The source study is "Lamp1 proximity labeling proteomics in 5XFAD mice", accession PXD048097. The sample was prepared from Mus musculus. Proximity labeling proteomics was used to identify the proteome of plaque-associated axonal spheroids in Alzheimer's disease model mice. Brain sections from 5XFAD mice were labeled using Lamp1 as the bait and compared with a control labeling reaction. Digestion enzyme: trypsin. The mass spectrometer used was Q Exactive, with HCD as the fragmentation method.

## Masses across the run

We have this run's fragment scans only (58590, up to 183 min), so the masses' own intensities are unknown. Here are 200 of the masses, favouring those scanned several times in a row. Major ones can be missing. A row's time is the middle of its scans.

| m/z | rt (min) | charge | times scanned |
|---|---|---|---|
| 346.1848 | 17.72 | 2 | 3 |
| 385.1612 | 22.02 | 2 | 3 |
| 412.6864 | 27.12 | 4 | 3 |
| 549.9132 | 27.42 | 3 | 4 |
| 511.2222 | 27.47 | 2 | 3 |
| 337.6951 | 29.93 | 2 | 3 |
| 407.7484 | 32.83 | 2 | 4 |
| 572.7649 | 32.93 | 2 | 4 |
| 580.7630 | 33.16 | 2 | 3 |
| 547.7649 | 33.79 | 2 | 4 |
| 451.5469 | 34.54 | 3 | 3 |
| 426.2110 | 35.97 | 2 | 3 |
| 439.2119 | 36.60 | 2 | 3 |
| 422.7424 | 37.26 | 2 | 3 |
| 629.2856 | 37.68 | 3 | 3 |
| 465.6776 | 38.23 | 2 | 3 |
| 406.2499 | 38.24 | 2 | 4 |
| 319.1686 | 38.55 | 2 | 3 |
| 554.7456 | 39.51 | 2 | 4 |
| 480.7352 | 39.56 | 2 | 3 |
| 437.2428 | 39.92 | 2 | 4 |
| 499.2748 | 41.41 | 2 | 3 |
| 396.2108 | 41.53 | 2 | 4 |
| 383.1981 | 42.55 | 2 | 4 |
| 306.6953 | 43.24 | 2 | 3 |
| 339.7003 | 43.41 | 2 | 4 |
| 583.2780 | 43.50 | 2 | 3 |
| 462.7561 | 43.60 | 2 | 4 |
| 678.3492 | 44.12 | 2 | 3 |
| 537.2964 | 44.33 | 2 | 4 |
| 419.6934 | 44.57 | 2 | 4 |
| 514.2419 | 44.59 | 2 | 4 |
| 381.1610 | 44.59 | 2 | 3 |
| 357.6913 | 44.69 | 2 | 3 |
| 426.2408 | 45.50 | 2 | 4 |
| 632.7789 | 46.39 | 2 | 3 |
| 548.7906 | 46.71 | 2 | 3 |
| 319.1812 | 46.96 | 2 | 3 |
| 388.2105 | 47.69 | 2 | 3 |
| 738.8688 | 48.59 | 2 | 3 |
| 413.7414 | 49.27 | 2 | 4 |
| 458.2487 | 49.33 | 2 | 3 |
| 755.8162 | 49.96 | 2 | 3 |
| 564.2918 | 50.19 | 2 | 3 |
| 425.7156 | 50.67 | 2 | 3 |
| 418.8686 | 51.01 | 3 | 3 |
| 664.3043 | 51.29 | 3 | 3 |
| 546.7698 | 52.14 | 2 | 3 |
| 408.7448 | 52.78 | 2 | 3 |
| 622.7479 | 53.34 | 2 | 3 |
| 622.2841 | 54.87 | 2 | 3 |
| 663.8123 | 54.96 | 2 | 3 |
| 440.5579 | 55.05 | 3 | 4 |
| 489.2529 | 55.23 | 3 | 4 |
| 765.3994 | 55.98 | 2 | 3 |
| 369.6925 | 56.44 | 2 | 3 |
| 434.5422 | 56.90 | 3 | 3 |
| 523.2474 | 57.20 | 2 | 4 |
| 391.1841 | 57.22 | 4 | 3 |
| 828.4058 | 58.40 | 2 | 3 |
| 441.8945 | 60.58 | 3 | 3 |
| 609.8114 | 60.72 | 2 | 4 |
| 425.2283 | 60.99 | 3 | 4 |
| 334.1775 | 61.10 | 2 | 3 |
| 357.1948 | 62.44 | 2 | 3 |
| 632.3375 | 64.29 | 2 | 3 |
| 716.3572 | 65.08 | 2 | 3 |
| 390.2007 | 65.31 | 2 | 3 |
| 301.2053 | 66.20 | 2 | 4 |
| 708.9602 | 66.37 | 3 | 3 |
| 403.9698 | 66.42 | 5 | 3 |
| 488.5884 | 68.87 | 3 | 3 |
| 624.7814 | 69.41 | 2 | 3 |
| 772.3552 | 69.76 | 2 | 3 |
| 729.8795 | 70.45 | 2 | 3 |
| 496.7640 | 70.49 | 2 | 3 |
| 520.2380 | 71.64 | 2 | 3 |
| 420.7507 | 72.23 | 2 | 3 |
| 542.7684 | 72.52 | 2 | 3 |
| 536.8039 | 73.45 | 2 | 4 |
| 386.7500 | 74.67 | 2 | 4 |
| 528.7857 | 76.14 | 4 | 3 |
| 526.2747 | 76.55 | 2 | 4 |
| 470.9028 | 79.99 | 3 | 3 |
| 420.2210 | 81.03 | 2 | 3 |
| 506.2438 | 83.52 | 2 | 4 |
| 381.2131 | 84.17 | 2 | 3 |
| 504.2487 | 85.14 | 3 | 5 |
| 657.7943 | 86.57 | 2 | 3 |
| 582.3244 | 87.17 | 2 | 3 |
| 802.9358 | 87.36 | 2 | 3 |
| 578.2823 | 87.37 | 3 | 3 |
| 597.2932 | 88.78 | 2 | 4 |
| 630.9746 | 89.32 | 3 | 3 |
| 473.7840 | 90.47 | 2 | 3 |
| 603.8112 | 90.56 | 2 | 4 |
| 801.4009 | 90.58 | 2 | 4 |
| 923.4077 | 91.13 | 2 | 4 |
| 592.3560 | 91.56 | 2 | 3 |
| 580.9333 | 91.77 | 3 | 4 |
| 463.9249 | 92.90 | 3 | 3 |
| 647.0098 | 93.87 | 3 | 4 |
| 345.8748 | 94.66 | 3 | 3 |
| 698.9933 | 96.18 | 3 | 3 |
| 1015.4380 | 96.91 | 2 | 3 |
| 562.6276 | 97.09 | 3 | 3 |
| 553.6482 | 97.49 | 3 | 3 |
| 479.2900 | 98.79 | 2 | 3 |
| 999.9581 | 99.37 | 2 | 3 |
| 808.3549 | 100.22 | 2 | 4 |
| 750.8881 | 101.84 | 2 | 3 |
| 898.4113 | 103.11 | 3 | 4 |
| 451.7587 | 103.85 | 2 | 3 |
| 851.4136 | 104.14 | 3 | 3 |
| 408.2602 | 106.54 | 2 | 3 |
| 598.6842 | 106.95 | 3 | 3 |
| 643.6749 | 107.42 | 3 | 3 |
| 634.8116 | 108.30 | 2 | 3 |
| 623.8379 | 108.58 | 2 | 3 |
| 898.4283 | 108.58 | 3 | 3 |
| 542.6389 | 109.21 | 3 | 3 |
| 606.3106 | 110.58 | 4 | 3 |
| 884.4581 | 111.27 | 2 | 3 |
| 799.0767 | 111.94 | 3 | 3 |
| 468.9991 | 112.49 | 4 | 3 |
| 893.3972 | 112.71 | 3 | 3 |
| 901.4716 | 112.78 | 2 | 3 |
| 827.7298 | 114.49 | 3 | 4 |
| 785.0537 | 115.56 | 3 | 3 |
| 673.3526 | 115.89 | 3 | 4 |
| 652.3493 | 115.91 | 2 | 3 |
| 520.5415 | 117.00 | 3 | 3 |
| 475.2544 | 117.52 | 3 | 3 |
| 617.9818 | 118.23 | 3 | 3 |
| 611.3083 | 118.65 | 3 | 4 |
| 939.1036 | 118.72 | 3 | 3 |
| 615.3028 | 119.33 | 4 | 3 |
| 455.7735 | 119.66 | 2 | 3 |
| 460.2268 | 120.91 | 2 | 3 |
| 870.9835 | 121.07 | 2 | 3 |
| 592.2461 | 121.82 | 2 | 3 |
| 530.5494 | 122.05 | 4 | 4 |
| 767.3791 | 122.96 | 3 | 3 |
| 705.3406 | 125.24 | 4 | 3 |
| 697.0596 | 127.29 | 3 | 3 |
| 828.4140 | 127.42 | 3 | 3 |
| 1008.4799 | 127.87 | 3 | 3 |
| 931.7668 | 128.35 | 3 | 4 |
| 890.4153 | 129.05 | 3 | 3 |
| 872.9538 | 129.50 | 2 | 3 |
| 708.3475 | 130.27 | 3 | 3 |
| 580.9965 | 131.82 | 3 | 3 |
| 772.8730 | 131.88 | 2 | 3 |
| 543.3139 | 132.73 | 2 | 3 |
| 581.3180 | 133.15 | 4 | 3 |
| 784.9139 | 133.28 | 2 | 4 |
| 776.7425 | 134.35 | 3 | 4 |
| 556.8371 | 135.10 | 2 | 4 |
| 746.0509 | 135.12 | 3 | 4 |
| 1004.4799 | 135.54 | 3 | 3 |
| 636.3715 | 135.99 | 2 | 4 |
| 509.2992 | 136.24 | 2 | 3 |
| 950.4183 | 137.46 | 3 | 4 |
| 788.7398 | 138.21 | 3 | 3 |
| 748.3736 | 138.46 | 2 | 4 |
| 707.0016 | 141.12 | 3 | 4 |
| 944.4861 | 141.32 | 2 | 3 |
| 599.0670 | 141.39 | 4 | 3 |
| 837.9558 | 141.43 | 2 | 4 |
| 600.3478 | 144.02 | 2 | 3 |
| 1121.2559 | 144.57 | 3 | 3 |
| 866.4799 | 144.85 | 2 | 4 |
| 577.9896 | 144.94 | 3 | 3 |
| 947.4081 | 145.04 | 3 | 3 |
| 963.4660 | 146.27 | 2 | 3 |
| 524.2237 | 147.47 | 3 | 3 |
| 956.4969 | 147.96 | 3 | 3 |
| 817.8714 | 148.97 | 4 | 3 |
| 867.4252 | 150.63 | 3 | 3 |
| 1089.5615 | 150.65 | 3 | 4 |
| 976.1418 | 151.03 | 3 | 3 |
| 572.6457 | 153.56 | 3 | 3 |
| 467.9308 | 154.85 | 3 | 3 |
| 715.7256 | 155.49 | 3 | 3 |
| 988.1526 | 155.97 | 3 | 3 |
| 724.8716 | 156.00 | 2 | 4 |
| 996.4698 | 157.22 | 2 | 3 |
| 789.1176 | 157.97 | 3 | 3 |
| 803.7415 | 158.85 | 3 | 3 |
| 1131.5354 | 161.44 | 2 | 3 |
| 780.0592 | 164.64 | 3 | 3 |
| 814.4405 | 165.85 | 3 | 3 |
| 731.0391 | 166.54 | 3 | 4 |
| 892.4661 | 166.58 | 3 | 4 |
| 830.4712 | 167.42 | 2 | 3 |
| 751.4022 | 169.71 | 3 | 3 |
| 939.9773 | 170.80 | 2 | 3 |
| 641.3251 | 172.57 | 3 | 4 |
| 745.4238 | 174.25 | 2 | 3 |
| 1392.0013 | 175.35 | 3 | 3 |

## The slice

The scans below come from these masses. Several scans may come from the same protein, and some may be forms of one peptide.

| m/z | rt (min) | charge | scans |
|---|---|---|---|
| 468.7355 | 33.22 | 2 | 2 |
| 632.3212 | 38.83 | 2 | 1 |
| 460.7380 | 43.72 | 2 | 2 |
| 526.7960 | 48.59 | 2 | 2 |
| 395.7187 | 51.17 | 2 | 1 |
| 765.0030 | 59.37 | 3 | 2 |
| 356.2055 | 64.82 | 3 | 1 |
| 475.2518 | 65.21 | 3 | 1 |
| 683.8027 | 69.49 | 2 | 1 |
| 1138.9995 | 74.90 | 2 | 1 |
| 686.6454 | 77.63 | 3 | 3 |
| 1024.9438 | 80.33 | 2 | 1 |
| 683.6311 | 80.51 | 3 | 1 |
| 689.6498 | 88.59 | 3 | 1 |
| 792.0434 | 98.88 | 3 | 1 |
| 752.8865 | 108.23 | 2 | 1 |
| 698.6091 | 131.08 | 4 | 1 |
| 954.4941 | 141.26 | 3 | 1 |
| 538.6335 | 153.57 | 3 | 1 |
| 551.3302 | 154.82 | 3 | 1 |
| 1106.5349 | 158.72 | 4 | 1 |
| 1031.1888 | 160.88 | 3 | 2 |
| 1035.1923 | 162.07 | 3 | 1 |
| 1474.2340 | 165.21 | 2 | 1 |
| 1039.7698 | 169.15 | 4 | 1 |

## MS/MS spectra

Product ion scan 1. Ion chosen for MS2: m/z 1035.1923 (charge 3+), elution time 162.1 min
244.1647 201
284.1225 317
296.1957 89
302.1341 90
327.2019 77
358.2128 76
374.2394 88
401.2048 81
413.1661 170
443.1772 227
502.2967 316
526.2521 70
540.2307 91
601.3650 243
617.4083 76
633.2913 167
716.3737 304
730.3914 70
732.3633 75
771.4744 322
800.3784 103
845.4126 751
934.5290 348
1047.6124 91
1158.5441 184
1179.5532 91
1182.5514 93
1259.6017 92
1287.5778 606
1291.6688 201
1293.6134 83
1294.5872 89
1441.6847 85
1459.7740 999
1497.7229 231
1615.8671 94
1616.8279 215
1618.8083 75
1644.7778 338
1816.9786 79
Fragment matches: 374.24 is y3 | 502.30 is y5 | 601.37 is y6 | 771.47 is y8 | 934.53 is y9 | 1047.61 is y10 | 1291.67 is y12 | 1459.77 is y14 | 730.39 is y14^2 | 1816.98 is y17 | 716.37 is b6 | 845.41 is b7 | 1158.54 is b10 | 1287.58 is b11 | 1497.72 is b13 | 1644.78 is b14 | 284.12 is int. PAD | 327.20 is int. GIVG | 358.21 is int. PLF | 413.17 is int. PADE | 443.18 is int. EPSE | 526.25 is int. PADEL | 540.23 is int. PSEEP
Best candidate: KMDVT[Formyl]IEPSEEPLFPADELYGIVGANLK (outside chance, 20%); or [Formyl]-KMDVTIEPSEEPLFPADELYGIVGANLK (outside chance, 5%); or K[Formyl]MDVTIEPSEEPLFPADELYGIVGANLK (outside chance, 5%)
Protein: Methylcrotonoyl-CoA carboxylase beta chain, mitochondrial (Mccc2, Q3ULD5), if the peptide is right

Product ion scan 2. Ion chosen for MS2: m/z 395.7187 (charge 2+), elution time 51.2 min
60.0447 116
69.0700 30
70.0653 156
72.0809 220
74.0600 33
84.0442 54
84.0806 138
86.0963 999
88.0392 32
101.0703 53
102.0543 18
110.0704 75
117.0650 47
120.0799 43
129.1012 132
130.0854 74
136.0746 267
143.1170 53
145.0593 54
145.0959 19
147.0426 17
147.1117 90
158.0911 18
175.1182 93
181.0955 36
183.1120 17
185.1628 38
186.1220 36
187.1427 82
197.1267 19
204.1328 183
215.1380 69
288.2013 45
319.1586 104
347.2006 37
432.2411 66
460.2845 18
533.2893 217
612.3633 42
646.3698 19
Fragment matches: 147.11 is y1 | 204.13 is y2 | 319.16 is y3 | 432.24 is y4 | 533.29 is y5 | 646.37 is y6 | 145.06 is b2 | 129.10 is y1-H2O | 130.09 is y1-NH3 | 186.12 is y2-H2O | 60.04 is a1 | 117.07 is a2 | 187.14 is int. IT-CO | 197.13 is int. IT-H2O | 215.14 is int. IT | 74.06 is T immonium | 84.08 is K-NH3 immonium | 86.10 is L/I immonium | 88.04 is D immonium
Best candidate: SGITLDGK (secure, 99%)
Protein: Monofunctional C1-tetrahydrofolate synthase, mitochondrial (Mthfd1l, Q3V3R1)

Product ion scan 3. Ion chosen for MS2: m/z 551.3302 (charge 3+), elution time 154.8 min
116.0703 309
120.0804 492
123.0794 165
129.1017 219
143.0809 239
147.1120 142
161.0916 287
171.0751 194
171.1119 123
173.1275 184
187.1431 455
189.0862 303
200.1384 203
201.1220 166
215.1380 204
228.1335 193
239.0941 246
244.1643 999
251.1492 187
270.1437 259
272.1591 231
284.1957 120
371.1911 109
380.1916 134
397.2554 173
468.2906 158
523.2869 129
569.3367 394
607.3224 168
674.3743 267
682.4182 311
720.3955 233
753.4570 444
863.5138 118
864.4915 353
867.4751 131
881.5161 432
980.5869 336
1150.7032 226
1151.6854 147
Fragment matches: 147.11 is y1 | 397.26 is y3 | 468.29 is y4 | 569.34 is y5 | 682.42 is y6 | 753.46 is y7 | 881.52 is y8 | 980.59 is y9 | 189.09 is b2 | 129.10 is y1-H2O | 863.51 is y8-H2O | 864.49 is y8-NH3 | 171.08 is b2-H2O | 270.14 is b3-H2O | 371.19 is b4-H2O | 161.09 is a2 | 171.11 is int. IG | 173.13 is int. TV-CO | 187.14 is int. TI-CO | 200.14 is int. VQ-CO | 201.12 is int. TV | 215.14 is int. TI | 228.13 is int. VQ | 251.15 is int. HL | 272.16 is int. TIG | 284.20 is int. IGL
Best candidate: STVTIGLVQALTAHLK (secure, 99%)
Protein: Monofunctional C1-tetrahydrofolate synthase, mitochondrial (Mthfd1l, Q3V3R1)

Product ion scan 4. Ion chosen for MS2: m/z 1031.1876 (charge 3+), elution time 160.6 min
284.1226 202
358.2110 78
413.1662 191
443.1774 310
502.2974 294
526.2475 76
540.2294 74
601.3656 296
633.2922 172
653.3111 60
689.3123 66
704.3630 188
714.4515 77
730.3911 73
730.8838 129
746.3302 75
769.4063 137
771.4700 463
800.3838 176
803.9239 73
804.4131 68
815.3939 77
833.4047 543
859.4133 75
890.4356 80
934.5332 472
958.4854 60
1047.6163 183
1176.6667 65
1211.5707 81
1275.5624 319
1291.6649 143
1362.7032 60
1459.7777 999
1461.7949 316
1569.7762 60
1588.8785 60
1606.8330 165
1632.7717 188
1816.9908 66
Fragment matches: 502.30 is y5 | 601.37 is y6 | 714.45 is y7 | 771.47 is y8 | 934.53 is y9 | 1047.62 is y10 | 1176.67 is y11 | 1459.78 is y14 | 730.39 is y14^2 | 1606.83 is y15 | 803.92 is y15^2 | 1816.99 is y17 | 704.36 is b6 | 833.40 is b7 | 1275.56 is b11 | 1632.77 is b14 | 769.41 is b7-CH4SO | 815.39 is b7-H2O | 1211.57 is b11-CH4SO | 284.12 is int. PAD | 358.21 is int. PLF | 413.17 is int. PADE | 443.18 is int. EPSE | 526.25 is int. PADEL | 540.23 is int. PSEEP | 653.31 is int. PSEEPL | 689.31 is int. PADELY
Best candidate: KM[Oxidation]DVTIEPSEEPLFPADELYGIVGANLK (secure, 99%)
Protein: Methylcrotonoyl-CoA carboxylase beta chain, mitochondrial (Mccc2, Q3ULD5)

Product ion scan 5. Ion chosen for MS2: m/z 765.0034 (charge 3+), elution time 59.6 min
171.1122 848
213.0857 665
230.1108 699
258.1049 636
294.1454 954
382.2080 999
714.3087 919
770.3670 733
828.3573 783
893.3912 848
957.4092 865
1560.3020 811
Fragment matches: 294.15 is y2 | 714.31 is y5 | 828.36 is y6 | 957.41 is y7 | 171.11 is b2 | 770.37 is b8 | 382.21 is b4-H2O | 213.09 is int. PD | 230.11 is int. TQ
Best candidate: LGTQPDSASSTYQENYEQM[Oxidation]K (probable, 90%)
Protein: Methylcrotonoyl-CoA carboxylase beta chain, mitochondrial (Mccc2, Q3ULD5)

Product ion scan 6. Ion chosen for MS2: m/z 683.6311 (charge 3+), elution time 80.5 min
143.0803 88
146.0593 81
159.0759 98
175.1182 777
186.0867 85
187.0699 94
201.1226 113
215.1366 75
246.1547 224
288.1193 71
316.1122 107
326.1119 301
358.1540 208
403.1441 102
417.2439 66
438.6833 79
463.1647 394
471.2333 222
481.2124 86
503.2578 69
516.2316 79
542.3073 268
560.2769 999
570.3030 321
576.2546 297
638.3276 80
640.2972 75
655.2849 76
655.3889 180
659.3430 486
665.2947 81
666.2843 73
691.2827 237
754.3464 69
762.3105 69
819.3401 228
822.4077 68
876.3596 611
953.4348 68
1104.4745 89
Fragment matches: 175.12 is y1 | 326.11 is y2 | 463.16 is y3 | 576.25 is y4 | 691.28 is y5 | 762.31 is y6 | 819.34 is y7 | 876.36 is y8 | 438.68 is y8^2 | 1104.47 is y10 | 143.08 is b2 | 640.30 is b7-H2O | 159.08 is int. TG | 186.09 is int. GGA | 187.07 is int. GE | 288.12 is int. TGE | 316.11 is int. GEE | 403.14 is int. SAED
Best candidate: AATGEEVSAEDLGGADLHC[Trioxidation]R (probable, 90%)
Protein: Methylcrotonoyl-CoA carboxylase beta chain, mitochondrial (Mccc2, Q3ULD5)

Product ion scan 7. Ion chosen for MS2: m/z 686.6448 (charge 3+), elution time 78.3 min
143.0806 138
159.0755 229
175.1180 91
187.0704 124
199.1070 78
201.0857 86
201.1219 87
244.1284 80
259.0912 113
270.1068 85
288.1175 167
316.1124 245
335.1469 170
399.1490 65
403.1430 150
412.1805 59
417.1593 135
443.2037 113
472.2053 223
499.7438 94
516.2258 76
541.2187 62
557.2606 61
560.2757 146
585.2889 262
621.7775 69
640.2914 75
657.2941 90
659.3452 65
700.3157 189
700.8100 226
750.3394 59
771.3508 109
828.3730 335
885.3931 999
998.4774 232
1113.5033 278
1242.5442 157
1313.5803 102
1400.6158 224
Compared with scan 6, the neutral mass is about 9.04 Da heavier. Shared peaks include that scan's b2 and y1. Shifted by that mass: scan 6's y2 to 335.15, y3 to 472.21, y4 to 585.29, y5 to 700.32, y6 to 771.35.
Fragment matches: 175.12 is y1 | 335.15 is y2 | 472.21 is y3 | 585.29 is y4 | 700.32 is y5 | 771.35 is y6 | 828.37 is y7 | 885.39 is y8 | 443.20 is y8^2 | 998.48 is y9 | 499.74 is y9^2 | 1113.50 is y10 | 557.26 is y10^2 | 1242.54 is y11 | 621.78 is y11^2 | 1313.58 is y12 | 657.29 is y12^2 | 1400.62 is y13 | 700.81 is y13^2 | 750.34 is y14^2 | 143.08 is b2 | 244.13 is b3 | 412.18 is b5-H2O | 541.22 is b6-H2O | 640.29 is b7-H2O | 159.08 is int. TG | 187.07 is int. GE | 201.09 is int. AE | 259.09 is int. EE | 270.11 is int. TGE-H2O | 288.12 is int. TGE | 316.11 is int. GEE | 403.14 is int. SAED | 417.16 is int. TGEE
Best candidate: AATGEEVSAEDLGGADLHC[Carbamidomethyl]R (secure, 99%)
Protein: Methylcrotonoyl-CoA carboxylase beta chain, mitochondrial (Mccc2, Q3ULD5)

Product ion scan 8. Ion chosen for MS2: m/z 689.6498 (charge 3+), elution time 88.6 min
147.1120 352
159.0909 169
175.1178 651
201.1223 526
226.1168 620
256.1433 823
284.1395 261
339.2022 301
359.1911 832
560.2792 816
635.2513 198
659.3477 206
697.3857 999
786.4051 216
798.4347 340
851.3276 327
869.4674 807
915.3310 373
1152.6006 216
Fragment matches: 147.11 is y1 | 359.19 is y3 | 697.39 is y6 | 798.43 is y7 | 869.47 is y8 | 1152.60 is y10 | 915.33 is b8 | 635.25 is b11^2 | 226.12 is int. PQ | 256.14 is int. PW-CO | 284.14 is int. PW | 339.20 is int. PQL | 159.09 is W immonium
Best candidate: KGSM[Oxidation]TM[Oxidation]SC[Carbamidomethyl]PWATPQLPDK (probable, 90%)
Protein: Monofunctional C1-tetrahydrofolate synthase, mitochondrial (Mthfd1l, Q3V3R1)

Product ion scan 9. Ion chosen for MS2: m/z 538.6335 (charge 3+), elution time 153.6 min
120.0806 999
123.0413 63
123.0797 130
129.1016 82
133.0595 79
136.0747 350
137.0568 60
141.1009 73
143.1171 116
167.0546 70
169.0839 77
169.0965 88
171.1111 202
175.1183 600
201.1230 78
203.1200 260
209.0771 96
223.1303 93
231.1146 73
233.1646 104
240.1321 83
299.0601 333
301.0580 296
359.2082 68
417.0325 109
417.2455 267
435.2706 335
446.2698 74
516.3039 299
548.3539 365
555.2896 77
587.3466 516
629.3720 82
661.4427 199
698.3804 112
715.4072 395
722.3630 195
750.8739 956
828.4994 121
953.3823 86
Fragment matches: 175.12 is y1 | 417.25 is y3 | 516.30 is y4 | 587.35 is y5 | 715.41 is y6 | 828.50 is y7 | 171.11 is b2 | 698.38 is y6-NH3 | 143.12 is a2
Best candidate: LGTNVDSVLQAVIER (secure, 99%)
Protein: Translation factor Guf1, mitochondrial (Guf1, Q8C3X4)

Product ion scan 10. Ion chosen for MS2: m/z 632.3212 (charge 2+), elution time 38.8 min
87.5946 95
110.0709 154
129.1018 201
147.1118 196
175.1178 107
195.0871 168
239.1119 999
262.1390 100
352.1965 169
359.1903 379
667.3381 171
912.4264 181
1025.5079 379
Fragment matches: 147.11 is y1 | 262.14 is y2 | 359.19 is y3 | 912.43 is y8 | 1025.51 is y9 | 239.11 is b2 | 352.20 is b3 | 129.10 is y1-H2O | 110.07 is H immonium
Best candidate: THLSLSHEPDK (secure, 99%)
Protein: Monofunctional C1-tetrahydrofolate synthase, mitochondrial (Mthfd1l, Q3V3R1)

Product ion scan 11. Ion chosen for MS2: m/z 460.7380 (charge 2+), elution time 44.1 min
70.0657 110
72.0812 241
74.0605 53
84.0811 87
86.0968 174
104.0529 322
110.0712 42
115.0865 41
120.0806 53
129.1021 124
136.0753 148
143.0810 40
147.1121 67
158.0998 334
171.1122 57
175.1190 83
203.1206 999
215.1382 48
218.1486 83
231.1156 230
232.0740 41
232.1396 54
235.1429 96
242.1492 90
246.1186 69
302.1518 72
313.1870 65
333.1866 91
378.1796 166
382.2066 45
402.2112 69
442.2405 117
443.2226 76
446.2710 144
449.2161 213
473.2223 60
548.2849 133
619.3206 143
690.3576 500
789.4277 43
Fragment matches: 147.11 is y1 | 218.15 is y2 | 378.18 is y3 | 449.22 is y4 | 548.28 is y5 | 619.32 is y6 | 690.36 is y7 | 789.43 is y8 | 231.12 is b2 | 302.15 is b3 | 129.10 is y1-H2O | 203.12 is a2 | 115.09 is int. AA-CO | 143.08 is int. AA | 171.11 is int. VA | 232.07 is int. AC[Carbamidomethyl] | 242.15 is int. VAA | 313.19 is int. AAVA | 72.08 is V immonium | 84.08 is K-NH3 immonium | 104.05 is M immonium
Best candidate: MVAAVAC[Carbamidomethyl]AK (secure, 99%)
Protein: Methylcrotonoyl-CoA carboxylase beta chain, mitochondrial (Mccc2, Q3ULD5)

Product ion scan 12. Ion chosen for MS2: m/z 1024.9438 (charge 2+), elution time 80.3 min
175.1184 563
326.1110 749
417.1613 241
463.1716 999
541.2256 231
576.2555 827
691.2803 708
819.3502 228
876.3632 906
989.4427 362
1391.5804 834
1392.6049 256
Fragment matches: 175.12 is y1 | 326.11 is y2 | 463.17 is y3 | 576.26 is y4 | 691.28 is y5 | 819.35 is y7 | 876.36 is y8 | 989.44 is y9 | 1391.58 is y13 | 541.23 is b6-H2O | 417.16 is int. TGEE
Best candidate: AATGEEVSAEDLGGADLHC[Trioxidation]R (uncertain, 40%)
Protein: Methylcrotonoyl-CoA carboxylase beta chain, mitochondrial (Mccc2, Q3ULD5), if the peptide is right

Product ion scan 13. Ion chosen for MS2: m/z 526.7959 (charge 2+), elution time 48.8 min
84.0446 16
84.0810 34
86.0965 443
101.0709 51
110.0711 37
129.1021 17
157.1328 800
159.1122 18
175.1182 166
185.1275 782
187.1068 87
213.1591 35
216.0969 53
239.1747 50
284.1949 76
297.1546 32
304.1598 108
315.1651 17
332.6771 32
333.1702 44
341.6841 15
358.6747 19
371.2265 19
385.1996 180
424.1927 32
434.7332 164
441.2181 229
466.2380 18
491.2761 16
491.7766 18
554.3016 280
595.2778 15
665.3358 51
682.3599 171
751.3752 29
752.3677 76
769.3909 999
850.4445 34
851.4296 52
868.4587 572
Fragment matches: 175.12 is y1 | 304.16 is y2 | 441.22 is y3 | 554.30 is y4 | 682.36 is y5 | 341.68 is y5^2 | 769.39 is y6 | 385.20 is y6^2 | 868.46 is y7 | 434.73 is y7^2 | 491.28 is y8^2 | 185.13 is b2 | 284.19 is b3 | 371.23 is b4 | 424.19 is y3-NH3 | 665.34 is y5-NH3 | 332.68 is y5-H2O^2 | 333.17 is y5-NH3^2 | 751.38 is y6-H2O | 752.37 is y6-NH3 | 850.44 is y7-H2O | 851.43 is y7-NH3 | 157.13 is a2 | 159.11 is int. VS-CO | 187.11 is int. VS | 213.16 is int. LV | 216.10 is int. SQ | 297.15 is int. VSQ-H2O | 315.17 is int. VSQ | 466.24 is int. SQLH | 84.04 is E-H2O immonium | 86.10 is L/I immonium | 101.07 is Q immonium | 110.07 is H immonium | 491.78 is y8^2 iso1
Best candidate: ALVSQLHER (secure, 99%)
Protein: Methylcrotonoyl-CoA carboxylase beta chain, mitochondrial (Mccc2, Q3ULD5)

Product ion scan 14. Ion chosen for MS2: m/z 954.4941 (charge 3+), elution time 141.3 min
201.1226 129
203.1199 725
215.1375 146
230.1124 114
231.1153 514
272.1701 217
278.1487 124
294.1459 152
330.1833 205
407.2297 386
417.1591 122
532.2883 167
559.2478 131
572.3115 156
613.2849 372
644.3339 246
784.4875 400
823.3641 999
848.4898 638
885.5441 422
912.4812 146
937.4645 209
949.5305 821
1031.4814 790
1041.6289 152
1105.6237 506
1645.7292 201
Fragment matches: 294.15 is y2 | 407.23 is y3 | 848.49 is y8 | 949.53 is y9 | 1105.62 is y11 | 231.12 is b2 | 330.18 is b3 | 1031.48 is b10 | 784.49 is y8-CH4SO | 1041.63 is y11-CH4SO | 203.12 is a2 | 201.12 is int. VT | 215.14 is int. LT | 230.11 is int. TGA | 417.16 is int. TAED | 613.28 is int. PVTAED
Best candidate: MVVASDKDGQPVTAEDLGVTGALTVLM[Oxidation]K (probable, 90%)
Protein: Monofunctional C1-tetrahydrofolate synthase, mitochondrial (Mthfd1l, Q3V3R1)

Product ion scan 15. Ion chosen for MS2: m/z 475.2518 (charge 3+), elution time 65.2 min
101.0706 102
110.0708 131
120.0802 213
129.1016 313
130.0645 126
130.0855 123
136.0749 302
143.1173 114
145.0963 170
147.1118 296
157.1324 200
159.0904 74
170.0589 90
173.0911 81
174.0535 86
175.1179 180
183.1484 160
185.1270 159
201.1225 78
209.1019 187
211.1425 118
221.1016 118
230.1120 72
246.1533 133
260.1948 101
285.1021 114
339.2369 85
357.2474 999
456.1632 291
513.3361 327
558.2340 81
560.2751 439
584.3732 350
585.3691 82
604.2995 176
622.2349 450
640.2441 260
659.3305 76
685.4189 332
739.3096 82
Fragment matches: 147.11 is y1 | 260.19 is y2 | 357.25 is y3 | 513.34 is y5 | 584.37 is y6 | 685.42 is y7 | 285.10 is b2 | 456.16 is b5 | 640.24 is b7 | 739.31 is b8 | 129.10 is y1-H2O | 130.09 is y1-NH3 | 339.24 is y3-H2O | 221.10 is b2-CH4SO | 622.23 is b7-H2O | 145.10 is int. TA-CO | 173.09 is int. TA | 183.15 is int. PL-CO | 201.12 is int. VT | 211.14 is int. PL | 230.11 is int. TAG | 110.07 is H immonium
Best candidate: M[Oxidation]HGGGPSVTAGVPLK (secure, 99%)
Protein: Monofunctional C1-tetrahydrofolate synthase, mitochondrial (Mthfd1l, Q3V3R1)

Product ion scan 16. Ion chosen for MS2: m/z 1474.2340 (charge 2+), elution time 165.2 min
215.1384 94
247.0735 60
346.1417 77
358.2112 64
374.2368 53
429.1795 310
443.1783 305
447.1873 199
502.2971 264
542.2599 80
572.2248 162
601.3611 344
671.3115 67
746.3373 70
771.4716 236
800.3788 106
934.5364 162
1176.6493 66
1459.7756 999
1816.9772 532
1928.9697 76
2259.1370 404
Against scan 4, the neutral mass is about 144.09 Da lighter. The peaks in common include that scan's y5, y6, y8, y9, y11, y14 and y17.
Fragment matches: 374.24 is y3 | 502.30 is y5 | 601.36 is y6 | 771.47 is y8 | 934.54 is y9 | 1176.65 is y11 | 1459.78 is y14 | 1816.98 is y17 | 2259.14 is y21 | 247.07 is b2 | 346.14 is b3 | 447.19 is b4 | 1928.97 is y18-NH3 | 429.18 is b4-H2O | 542.26 is b5-H2O | 671.31 is b6-H2O | 215.14 is int. TI | 358.21 is int. PLF | 443.18 is int. EPSE
Best candidate: MDVTIEPSEEPLFPADELYGIVGANLK (probable, 90%)
Protein: Methylcrotonoyl-CoA carboxylase beta chain, mitochondrial (Mccc2, Q3ULD5)

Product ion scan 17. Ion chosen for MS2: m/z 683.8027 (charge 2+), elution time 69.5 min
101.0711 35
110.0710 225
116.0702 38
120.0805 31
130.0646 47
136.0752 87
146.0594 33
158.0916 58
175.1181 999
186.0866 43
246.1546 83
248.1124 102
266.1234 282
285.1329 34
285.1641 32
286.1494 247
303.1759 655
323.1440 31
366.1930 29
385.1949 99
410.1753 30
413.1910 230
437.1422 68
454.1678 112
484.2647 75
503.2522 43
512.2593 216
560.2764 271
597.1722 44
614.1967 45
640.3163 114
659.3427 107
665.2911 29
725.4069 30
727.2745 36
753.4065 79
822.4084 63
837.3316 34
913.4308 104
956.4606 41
Fragment matches: 175.12 is y1 | 303.18 is y2 | 454.17 is y3 | 614.20 is y4 | 266.12 is b3 | 413.19 is b4 | 512.26 is b5 | 640.32 is b6 | 753.41 is b7 | 913.43 is b8 | 158.09 is y1-NH3 | 285.16 is y2-H2O | 286.15 is y2-NH3 | 437.14 is y3-NH3 | 597.17 is y4-NH3 | 248.11 is b3-H2O | 101.07 is a2 | 385.19 is a4 | 484.26 is a5 | 725.41 is a7 | 285.13 is int. HF | 110.07 is H immonium | 120.08 is F immonium
Best candidate: GAHFVQLC[Carbamidomethyl]C[Trioxidation]QR (probable, 90%)
Protein: Methylcrotonoyl-CoA carboxylase beta chain, mitochondrial (Mccc2, Q3ULD5)

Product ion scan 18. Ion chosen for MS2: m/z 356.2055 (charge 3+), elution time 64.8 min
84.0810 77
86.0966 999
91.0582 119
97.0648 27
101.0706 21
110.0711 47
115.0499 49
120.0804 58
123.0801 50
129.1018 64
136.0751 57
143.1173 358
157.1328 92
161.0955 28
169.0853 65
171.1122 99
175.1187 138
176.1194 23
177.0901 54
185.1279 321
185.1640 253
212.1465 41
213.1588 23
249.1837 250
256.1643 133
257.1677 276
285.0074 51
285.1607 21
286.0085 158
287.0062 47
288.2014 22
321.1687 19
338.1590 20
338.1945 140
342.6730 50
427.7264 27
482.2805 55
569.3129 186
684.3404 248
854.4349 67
Fragment matches: 175.12 is y1 | 288.20 is y2 | 482.28 is y4 | 569.31 is y5 | 285.16 is y5^2 | 684.34 is y6 | 342.67 is y6^2 | 854.43 is y8 | 427.73 is y8^2 | 213.16 is b2 | 185.16 is a2 | 143.12 is int. GL-CO | 171.11 is int. GL | 86.10 is L/I immonium | 110.07 is H immonium
Best candidate: IVGLDSGHIR (secure, 99%)
Protein: Thiosulfate sulfurtransferase (Tst, P52196)

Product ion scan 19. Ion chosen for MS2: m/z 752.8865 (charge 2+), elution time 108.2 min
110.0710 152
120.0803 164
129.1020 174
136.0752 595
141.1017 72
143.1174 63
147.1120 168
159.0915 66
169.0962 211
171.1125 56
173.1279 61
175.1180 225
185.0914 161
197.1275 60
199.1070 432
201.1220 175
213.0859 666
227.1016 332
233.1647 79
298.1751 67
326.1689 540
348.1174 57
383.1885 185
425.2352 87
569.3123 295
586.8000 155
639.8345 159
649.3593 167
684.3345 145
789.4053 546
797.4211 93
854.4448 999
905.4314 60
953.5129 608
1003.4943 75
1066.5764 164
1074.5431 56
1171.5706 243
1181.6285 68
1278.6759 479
Compared with scan 18, this peptide measures about 438.16 Da heavier. Recurring here: scan 18's y1, y5, y6 and y8.
Fragment matches: 175.12 is y1 | 569.31 is y5 | 684.33 is y6 | 797.42 is y7 | 854.44 is y8 | 953.51 is y9 | 1181.63 is y11 | 1278.68 is y12 | 639.83 is y12^2 | 227.10 is b2 | 199.11 is a2 | 143.12 is int. GL-CO | 171.11 is int. GL | 185.09 is int. PD-CO | 213.09 is int. PD | 326.17 is int. PDI | 425.24 is int. PDIV | 110.07 is H immonium
Best candidate: PEPDIVGLDSGHIR (probable, 90%)
Protein: Thiosulfate sulfurtransferase (Tst, P52196)

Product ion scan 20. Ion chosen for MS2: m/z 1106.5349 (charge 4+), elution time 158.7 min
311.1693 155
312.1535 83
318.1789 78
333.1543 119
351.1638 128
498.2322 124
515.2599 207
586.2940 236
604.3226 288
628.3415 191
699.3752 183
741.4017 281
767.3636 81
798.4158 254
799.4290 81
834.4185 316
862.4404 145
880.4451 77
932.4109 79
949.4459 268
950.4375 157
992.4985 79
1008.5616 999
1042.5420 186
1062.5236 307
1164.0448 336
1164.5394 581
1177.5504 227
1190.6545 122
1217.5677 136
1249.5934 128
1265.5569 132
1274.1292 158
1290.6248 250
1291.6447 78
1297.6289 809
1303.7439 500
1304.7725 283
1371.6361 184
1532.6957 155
Fragment matches: 604.32 is y5 | 834.42 is y7 | 949.45 is y8 | 1062.52 is y9 | 1177.55 is y10 | 1290.62 is y11 | 1164.04 is y19^2 | 1297.63 is y22^2 | 880.45 is b9 | 932.41 is y8-NH3 | 311.17 is b4-H2O | 586.29 is b7-H2O | 699.38 is b8-H2O | 862.44 is b9-H2O | 318.18 is int. GFI | 333.15 is int. GAGF | 1164.54 is y19^2 iso1
Best candidate: ASIGAGFIYPLVGTM[Oxidation]STM[Oxidation]PGLPTRPC[Carbamidomethyl]FYDIDLDTETEQVK (uncertain, 60%)
Protein: Monofunctional C1-tetrahydrofolate synthase, mitochondrial (Mthfd1l, Q3V3R1), if the peptide is right

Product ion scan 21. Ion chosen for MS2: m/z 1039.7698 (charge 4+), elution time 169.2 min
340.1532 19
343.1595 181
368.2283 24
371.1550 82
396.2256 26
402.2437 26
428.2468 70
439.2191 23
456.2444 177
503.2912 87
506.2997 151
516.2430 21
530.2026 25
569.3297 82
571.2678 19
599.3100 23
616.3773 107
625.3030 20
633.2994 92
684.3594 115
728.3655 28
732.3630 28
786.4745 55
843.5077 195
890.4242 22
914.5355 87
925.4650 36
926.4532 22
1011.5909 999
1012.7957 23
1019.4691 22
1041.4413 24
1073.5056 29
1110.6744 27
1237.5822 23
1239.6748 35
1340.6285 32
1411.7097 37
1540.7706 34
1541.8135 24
Fragment matches: 402.24 is y4 | 503.29 is y5 | 616.38 is y6 | 786.47 is y8 | 843.51 is y9 | 914.54 is y10 | 1011.59 is y11 | 506.30 is y11^2 | 1110.67 is y12 | 1540.77 is y16 | 343.16 is b3 | 456.24 is b4 | 569.33 is b5 | 684.36 is b6 | 925.47 is b9 | 1411.71 is b13 | 439.22 is b4-NH3 | 428.25 is a4 | 396.23 is int. PAGGI
Best candidate: IDNLIDPGSPFLEFSQFAGYQLYGDEEVPAGGIITGIGR (probable, 90%)
Protein: Methylcrotonoyl-CoA carboxylase beta chain, mitochondrial (Mccc2, Q3ULD5)

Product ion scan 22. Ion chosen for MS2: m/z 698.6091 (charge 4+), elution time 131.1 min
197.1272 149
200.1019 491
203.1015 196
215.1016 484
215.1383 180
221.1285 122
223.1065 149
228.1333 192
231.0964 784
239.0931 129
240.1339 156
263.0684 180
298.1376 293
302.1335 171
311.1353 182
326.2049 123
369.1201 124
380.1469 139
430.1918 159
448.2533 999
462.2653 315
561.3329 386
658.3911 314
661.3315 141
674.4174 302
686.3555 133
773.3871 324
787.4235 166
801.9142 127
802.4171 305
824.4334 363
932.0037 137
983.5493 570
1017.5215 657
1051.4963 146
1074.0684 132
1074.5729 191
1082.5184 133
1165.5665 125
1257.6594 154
Fragment matches: 448.25 is y4 | 561.33 is y5 | 658.39 is y6 | 787.42 is y7 | 983.55 is y9 | 686.36 is y12^2 | 824.43 is y14^2 | 1017.52 is y18^2 | 1074.07 is y19^2 | 215.10 is b2 | 298.14 is b3-H2O | 197.13 is int. PV | 200.10 is int. AQ | 203.10 is int. TE-CO | 215.14 is int. TL | 231.10 is int. TE | 302.13 is int. TEA | 430.19 is int. TEAQ | 1074.57 is y19^2 iso1
Best candidate: DVTEAQIGDTLYLHNHPVEPLPGFK via the M+1 peak (probable, 90%)
Protein: Translation factor Guf1, mitochondrial (Guf1, Q8C3X4)

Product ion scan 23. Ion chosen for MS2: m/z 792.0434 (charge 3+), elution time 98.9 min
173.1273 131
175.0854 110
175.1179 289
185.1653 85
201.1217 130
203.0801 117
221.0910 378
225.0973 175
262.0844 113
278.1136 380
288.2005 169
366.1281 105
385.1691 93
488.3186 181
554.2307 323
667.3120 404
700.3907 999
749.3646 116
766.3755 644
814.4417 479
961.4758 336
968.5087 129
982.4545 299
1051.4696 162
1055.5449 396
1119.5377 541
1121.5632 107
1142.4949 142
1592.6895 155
Fragment matches: 175.12 is y1 | 288.20 is y2 | 488.32 is y4 | 700.39 is y6 | 814.44 is y7 | 961.48 is y8 | 1119.54 is y10 | 225.10 is b2 | 554.23 is b5 | 667.31 is b6 | 766.38 is b7 | 982.45 is b9 | 1142.49 is b10 | 968.51 is y9-CH4SO | 1055.54 is y10-CH4SO | 749.36 is b7-NH3 | 173.13 is int. VT-CO | 201.12 is int. VT | 262.08 is int. M[Oxidation]N
Best candidate: SHSNQLVTDC[Carbamidomethyl]ISAM[Oxidation]NPDTVLR (secure, 99%)
Protein: 3'(2'),5'-bisphosphate nucleotidase 1 (Bpnt1, Q9Z0S1)

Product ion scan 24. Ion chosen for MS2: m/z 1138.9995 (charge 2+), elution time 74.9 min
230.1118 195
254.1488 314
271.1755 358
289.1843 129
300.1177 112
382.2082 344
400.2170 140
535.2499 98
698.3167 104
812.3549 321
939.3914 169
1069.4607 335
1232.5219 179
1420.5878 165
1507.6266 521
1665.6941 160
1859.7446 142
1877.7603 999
Fragment matches: 535.25 is y4 | 698.32 is y5 | 812.35 is y6 | 1069.46 is y8 | 1232.52 is y9 | 1420.59 is y11 | 1507.63 is y12 | 1665.69 is y14 | 1877.76 is y16 | 939.39 is y16^2 | 400.22 is b4 | 1859.74 is y16-H2O | 254.15 is b3-H2O | 382.21 is b4-H2O | 230.11 is int. TQ | 300.12 is int. PDS
Best candidate: LGTQPDSASSTYQENYEQMK (probable, 90%)
Protein: Methylcrotonoyl-CoA carboxylase beta chain, mitochondrial (Mccc2, Q3ULD5)

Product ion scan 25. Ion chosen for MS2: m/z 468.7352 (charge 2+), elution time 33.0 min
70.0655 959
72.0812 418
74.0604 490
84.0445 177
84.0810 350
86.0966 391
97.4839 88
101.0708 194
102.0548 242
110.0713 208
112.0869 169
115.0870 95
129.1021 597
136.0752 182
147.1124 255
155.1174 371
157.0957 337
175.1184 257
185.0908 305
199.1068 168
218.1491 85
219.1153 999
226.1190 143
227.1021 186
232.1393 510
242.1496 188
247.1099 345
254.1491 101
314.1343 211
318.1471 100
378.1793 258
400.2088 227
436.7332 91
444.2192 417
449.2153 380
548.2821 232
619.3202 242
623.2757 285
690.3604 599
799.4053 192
Against scan 11, this peptide measures about 15.99 Da heavier. The peaks in common include scan 11's y1, y2, y3, y4, y5, y6 and y7. Shifted by that mass: that scan's b2 to 247.11, b3 to 318.15.
Fragment matches: 147.11 is y1 | 218.15 is y2 | 378.18 is y3 | 449.22 is y4 | 548.28 is y5 | 619.32 is y6 | 690.36 is y7 | 247.11 is b2 | 318.15 is b3 | 129.10 is y1-H2O | 254.15 is b3-CH4SO | 219.12 is a2 | 436.73 is prec-CH4SO^2 | 242.15 is int. VAA | 72.08 is V immonium | 84.08 is K-NH3 immonium
Best candidate: M[Oxidation]VAAVAC[Carbamidomethyl]AK (secure, 99%)
Protein: Methylcrotonoyl-CoA carboxylase beta chain, mitochondrial (Mccc2, Q3ULD5)

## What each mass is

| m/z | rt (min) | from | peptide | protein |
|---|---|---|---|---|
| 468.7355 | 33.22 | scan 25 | M[Oxidation]VAAVAC[Carbamidomethyl]AK | Mccc2 |
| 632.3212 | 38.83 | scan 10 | THLSLSHEPDK | Mthfd1l |
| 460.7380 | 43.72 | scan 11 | MVAAVAC[Carbamidomethyl]AK | Mccc2 |
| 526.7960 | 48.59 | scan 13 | ALVSQLHER | Mccc2 |
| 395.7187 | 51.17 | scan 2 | SGITLDGK | Mthfd1l |
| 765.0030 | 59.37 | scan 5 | LGTQPDSASSTYQENYEQM[Oxidation]K | Mccc2 |
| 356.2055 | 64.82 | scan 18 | IVGLDSGHIR | Tst |
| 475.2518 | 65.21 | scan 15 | M[Oxidation]HGGGPSVTAGVPLK | Mthfd1l |
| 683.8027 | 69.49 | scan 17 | GAHFVQLC[Carbamidomethyl]C[Trioxidation]QR | Mccc2 |
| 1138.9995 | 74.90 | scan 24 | LGTQPDSASSTYQENYEQMK | Mccc2 |
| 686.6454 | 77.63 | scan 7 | AATGEEVSAEDLGGADLHC[Carbamidomethyl]R | Mccc2 |
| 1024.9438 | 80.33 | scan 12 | AATGEEVSAEDLGGADLHC[Trioxidation]R (only a guess) | Mccc2, if the peptide is right |
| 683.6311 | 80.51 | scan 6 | AATGEEVSAEDLGGADLHC[Trioxidation]R | Mccc2 |
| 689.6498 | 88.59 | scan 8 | KGSM[Oxidation]TM[Oxidation]SC[Carbamidomethyl]PWATPQLPDK | Mthfd1l |
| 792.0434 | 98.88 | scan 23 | SHSNQLVTDC[Carbamidomethyl]ISAM[Oxidation]NPDTVLR | Bpnt1 |
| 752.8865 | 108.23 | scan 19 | PEPDIVGLDSGHIR | Tst |
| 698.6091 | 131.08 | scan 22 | DVTEAQIGDTLYLHNHPVEPLPGFK via the M+1 peak | Guf1 |
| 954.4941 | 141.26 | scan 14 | MVVASDKDGQPVTAEDLGVTGALTVLM[Oxidation]K | Mthfd1l |
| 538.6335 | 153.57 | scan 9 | LGTNVDSVLQAVIER | Guf1 |
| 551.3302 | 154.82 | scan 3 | STVTIGLVQALTAHLK | Mthfd1l |
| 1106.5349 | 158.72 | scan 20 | ASIGAGFIYPLVGTM[Oxidation]STM[Oxidation]PGLPTRPC[Carbamidomethyl]FYDIDLDTETEQVK (uncertain) | Mthfd1l, if the peptide is right |
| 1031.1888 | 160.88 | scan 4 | KM[Oxidation]DVTIEPSEEPLFPADELYGIVGANLK | Mccc2 |
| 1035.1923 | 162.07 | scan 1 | KMDVT[Formyl]IEPSEEPLFPADELYGIVGANLK (only a guess) | Mccc2, if the peptide is right |
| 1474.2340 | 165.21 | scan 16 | MDVTIEPSEEPLFPADELYGIVGANLK | Mccc2 |
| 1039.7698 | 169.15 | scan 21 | IDNLIDPGSPFLEFSQFAGYQLYGDEEVPAGGIITGIGR | Mccc2 |

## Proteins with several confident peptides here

- Scans 2, 3, 8, 10, 14 and 15: 6 peptides of Monofunctional C1-tetrahydrofolate synthase, mitochondrial (Mthfd1l, Q3V3R1). These scans cover residues 213-220, 242-259, 429-444, 631-658, 748-762 and 909-919 of its 977 residues. Scan 20 may belong here too.
- Scans 4, 5, 6, 7, 11, 13, 16, 17, 21, 24 and 25: 8 peptides of Methylcrotonoyl-CoA carboxylase beta chain, mitochondrial (Mccc2, Q3ULD5). These scans cover residues 31-59, 87-125, 249-268, 299-326, 384-394 and 425-433 of its 563 residues. Scans 1 and 12 may belong here too.
- Scans 9 and 22: 2 peptides of Translation factor Guf1, mitochondrial (Guf1, Q8C3X4). These scans cover residues 210-224 and 309-333 of its 651 residues.
- Scans 18 and 19: 2 peptides of Thiosulfate sulfurtransferase (Tst, P52196). These scans cover residues 193-206 of its 297 residues.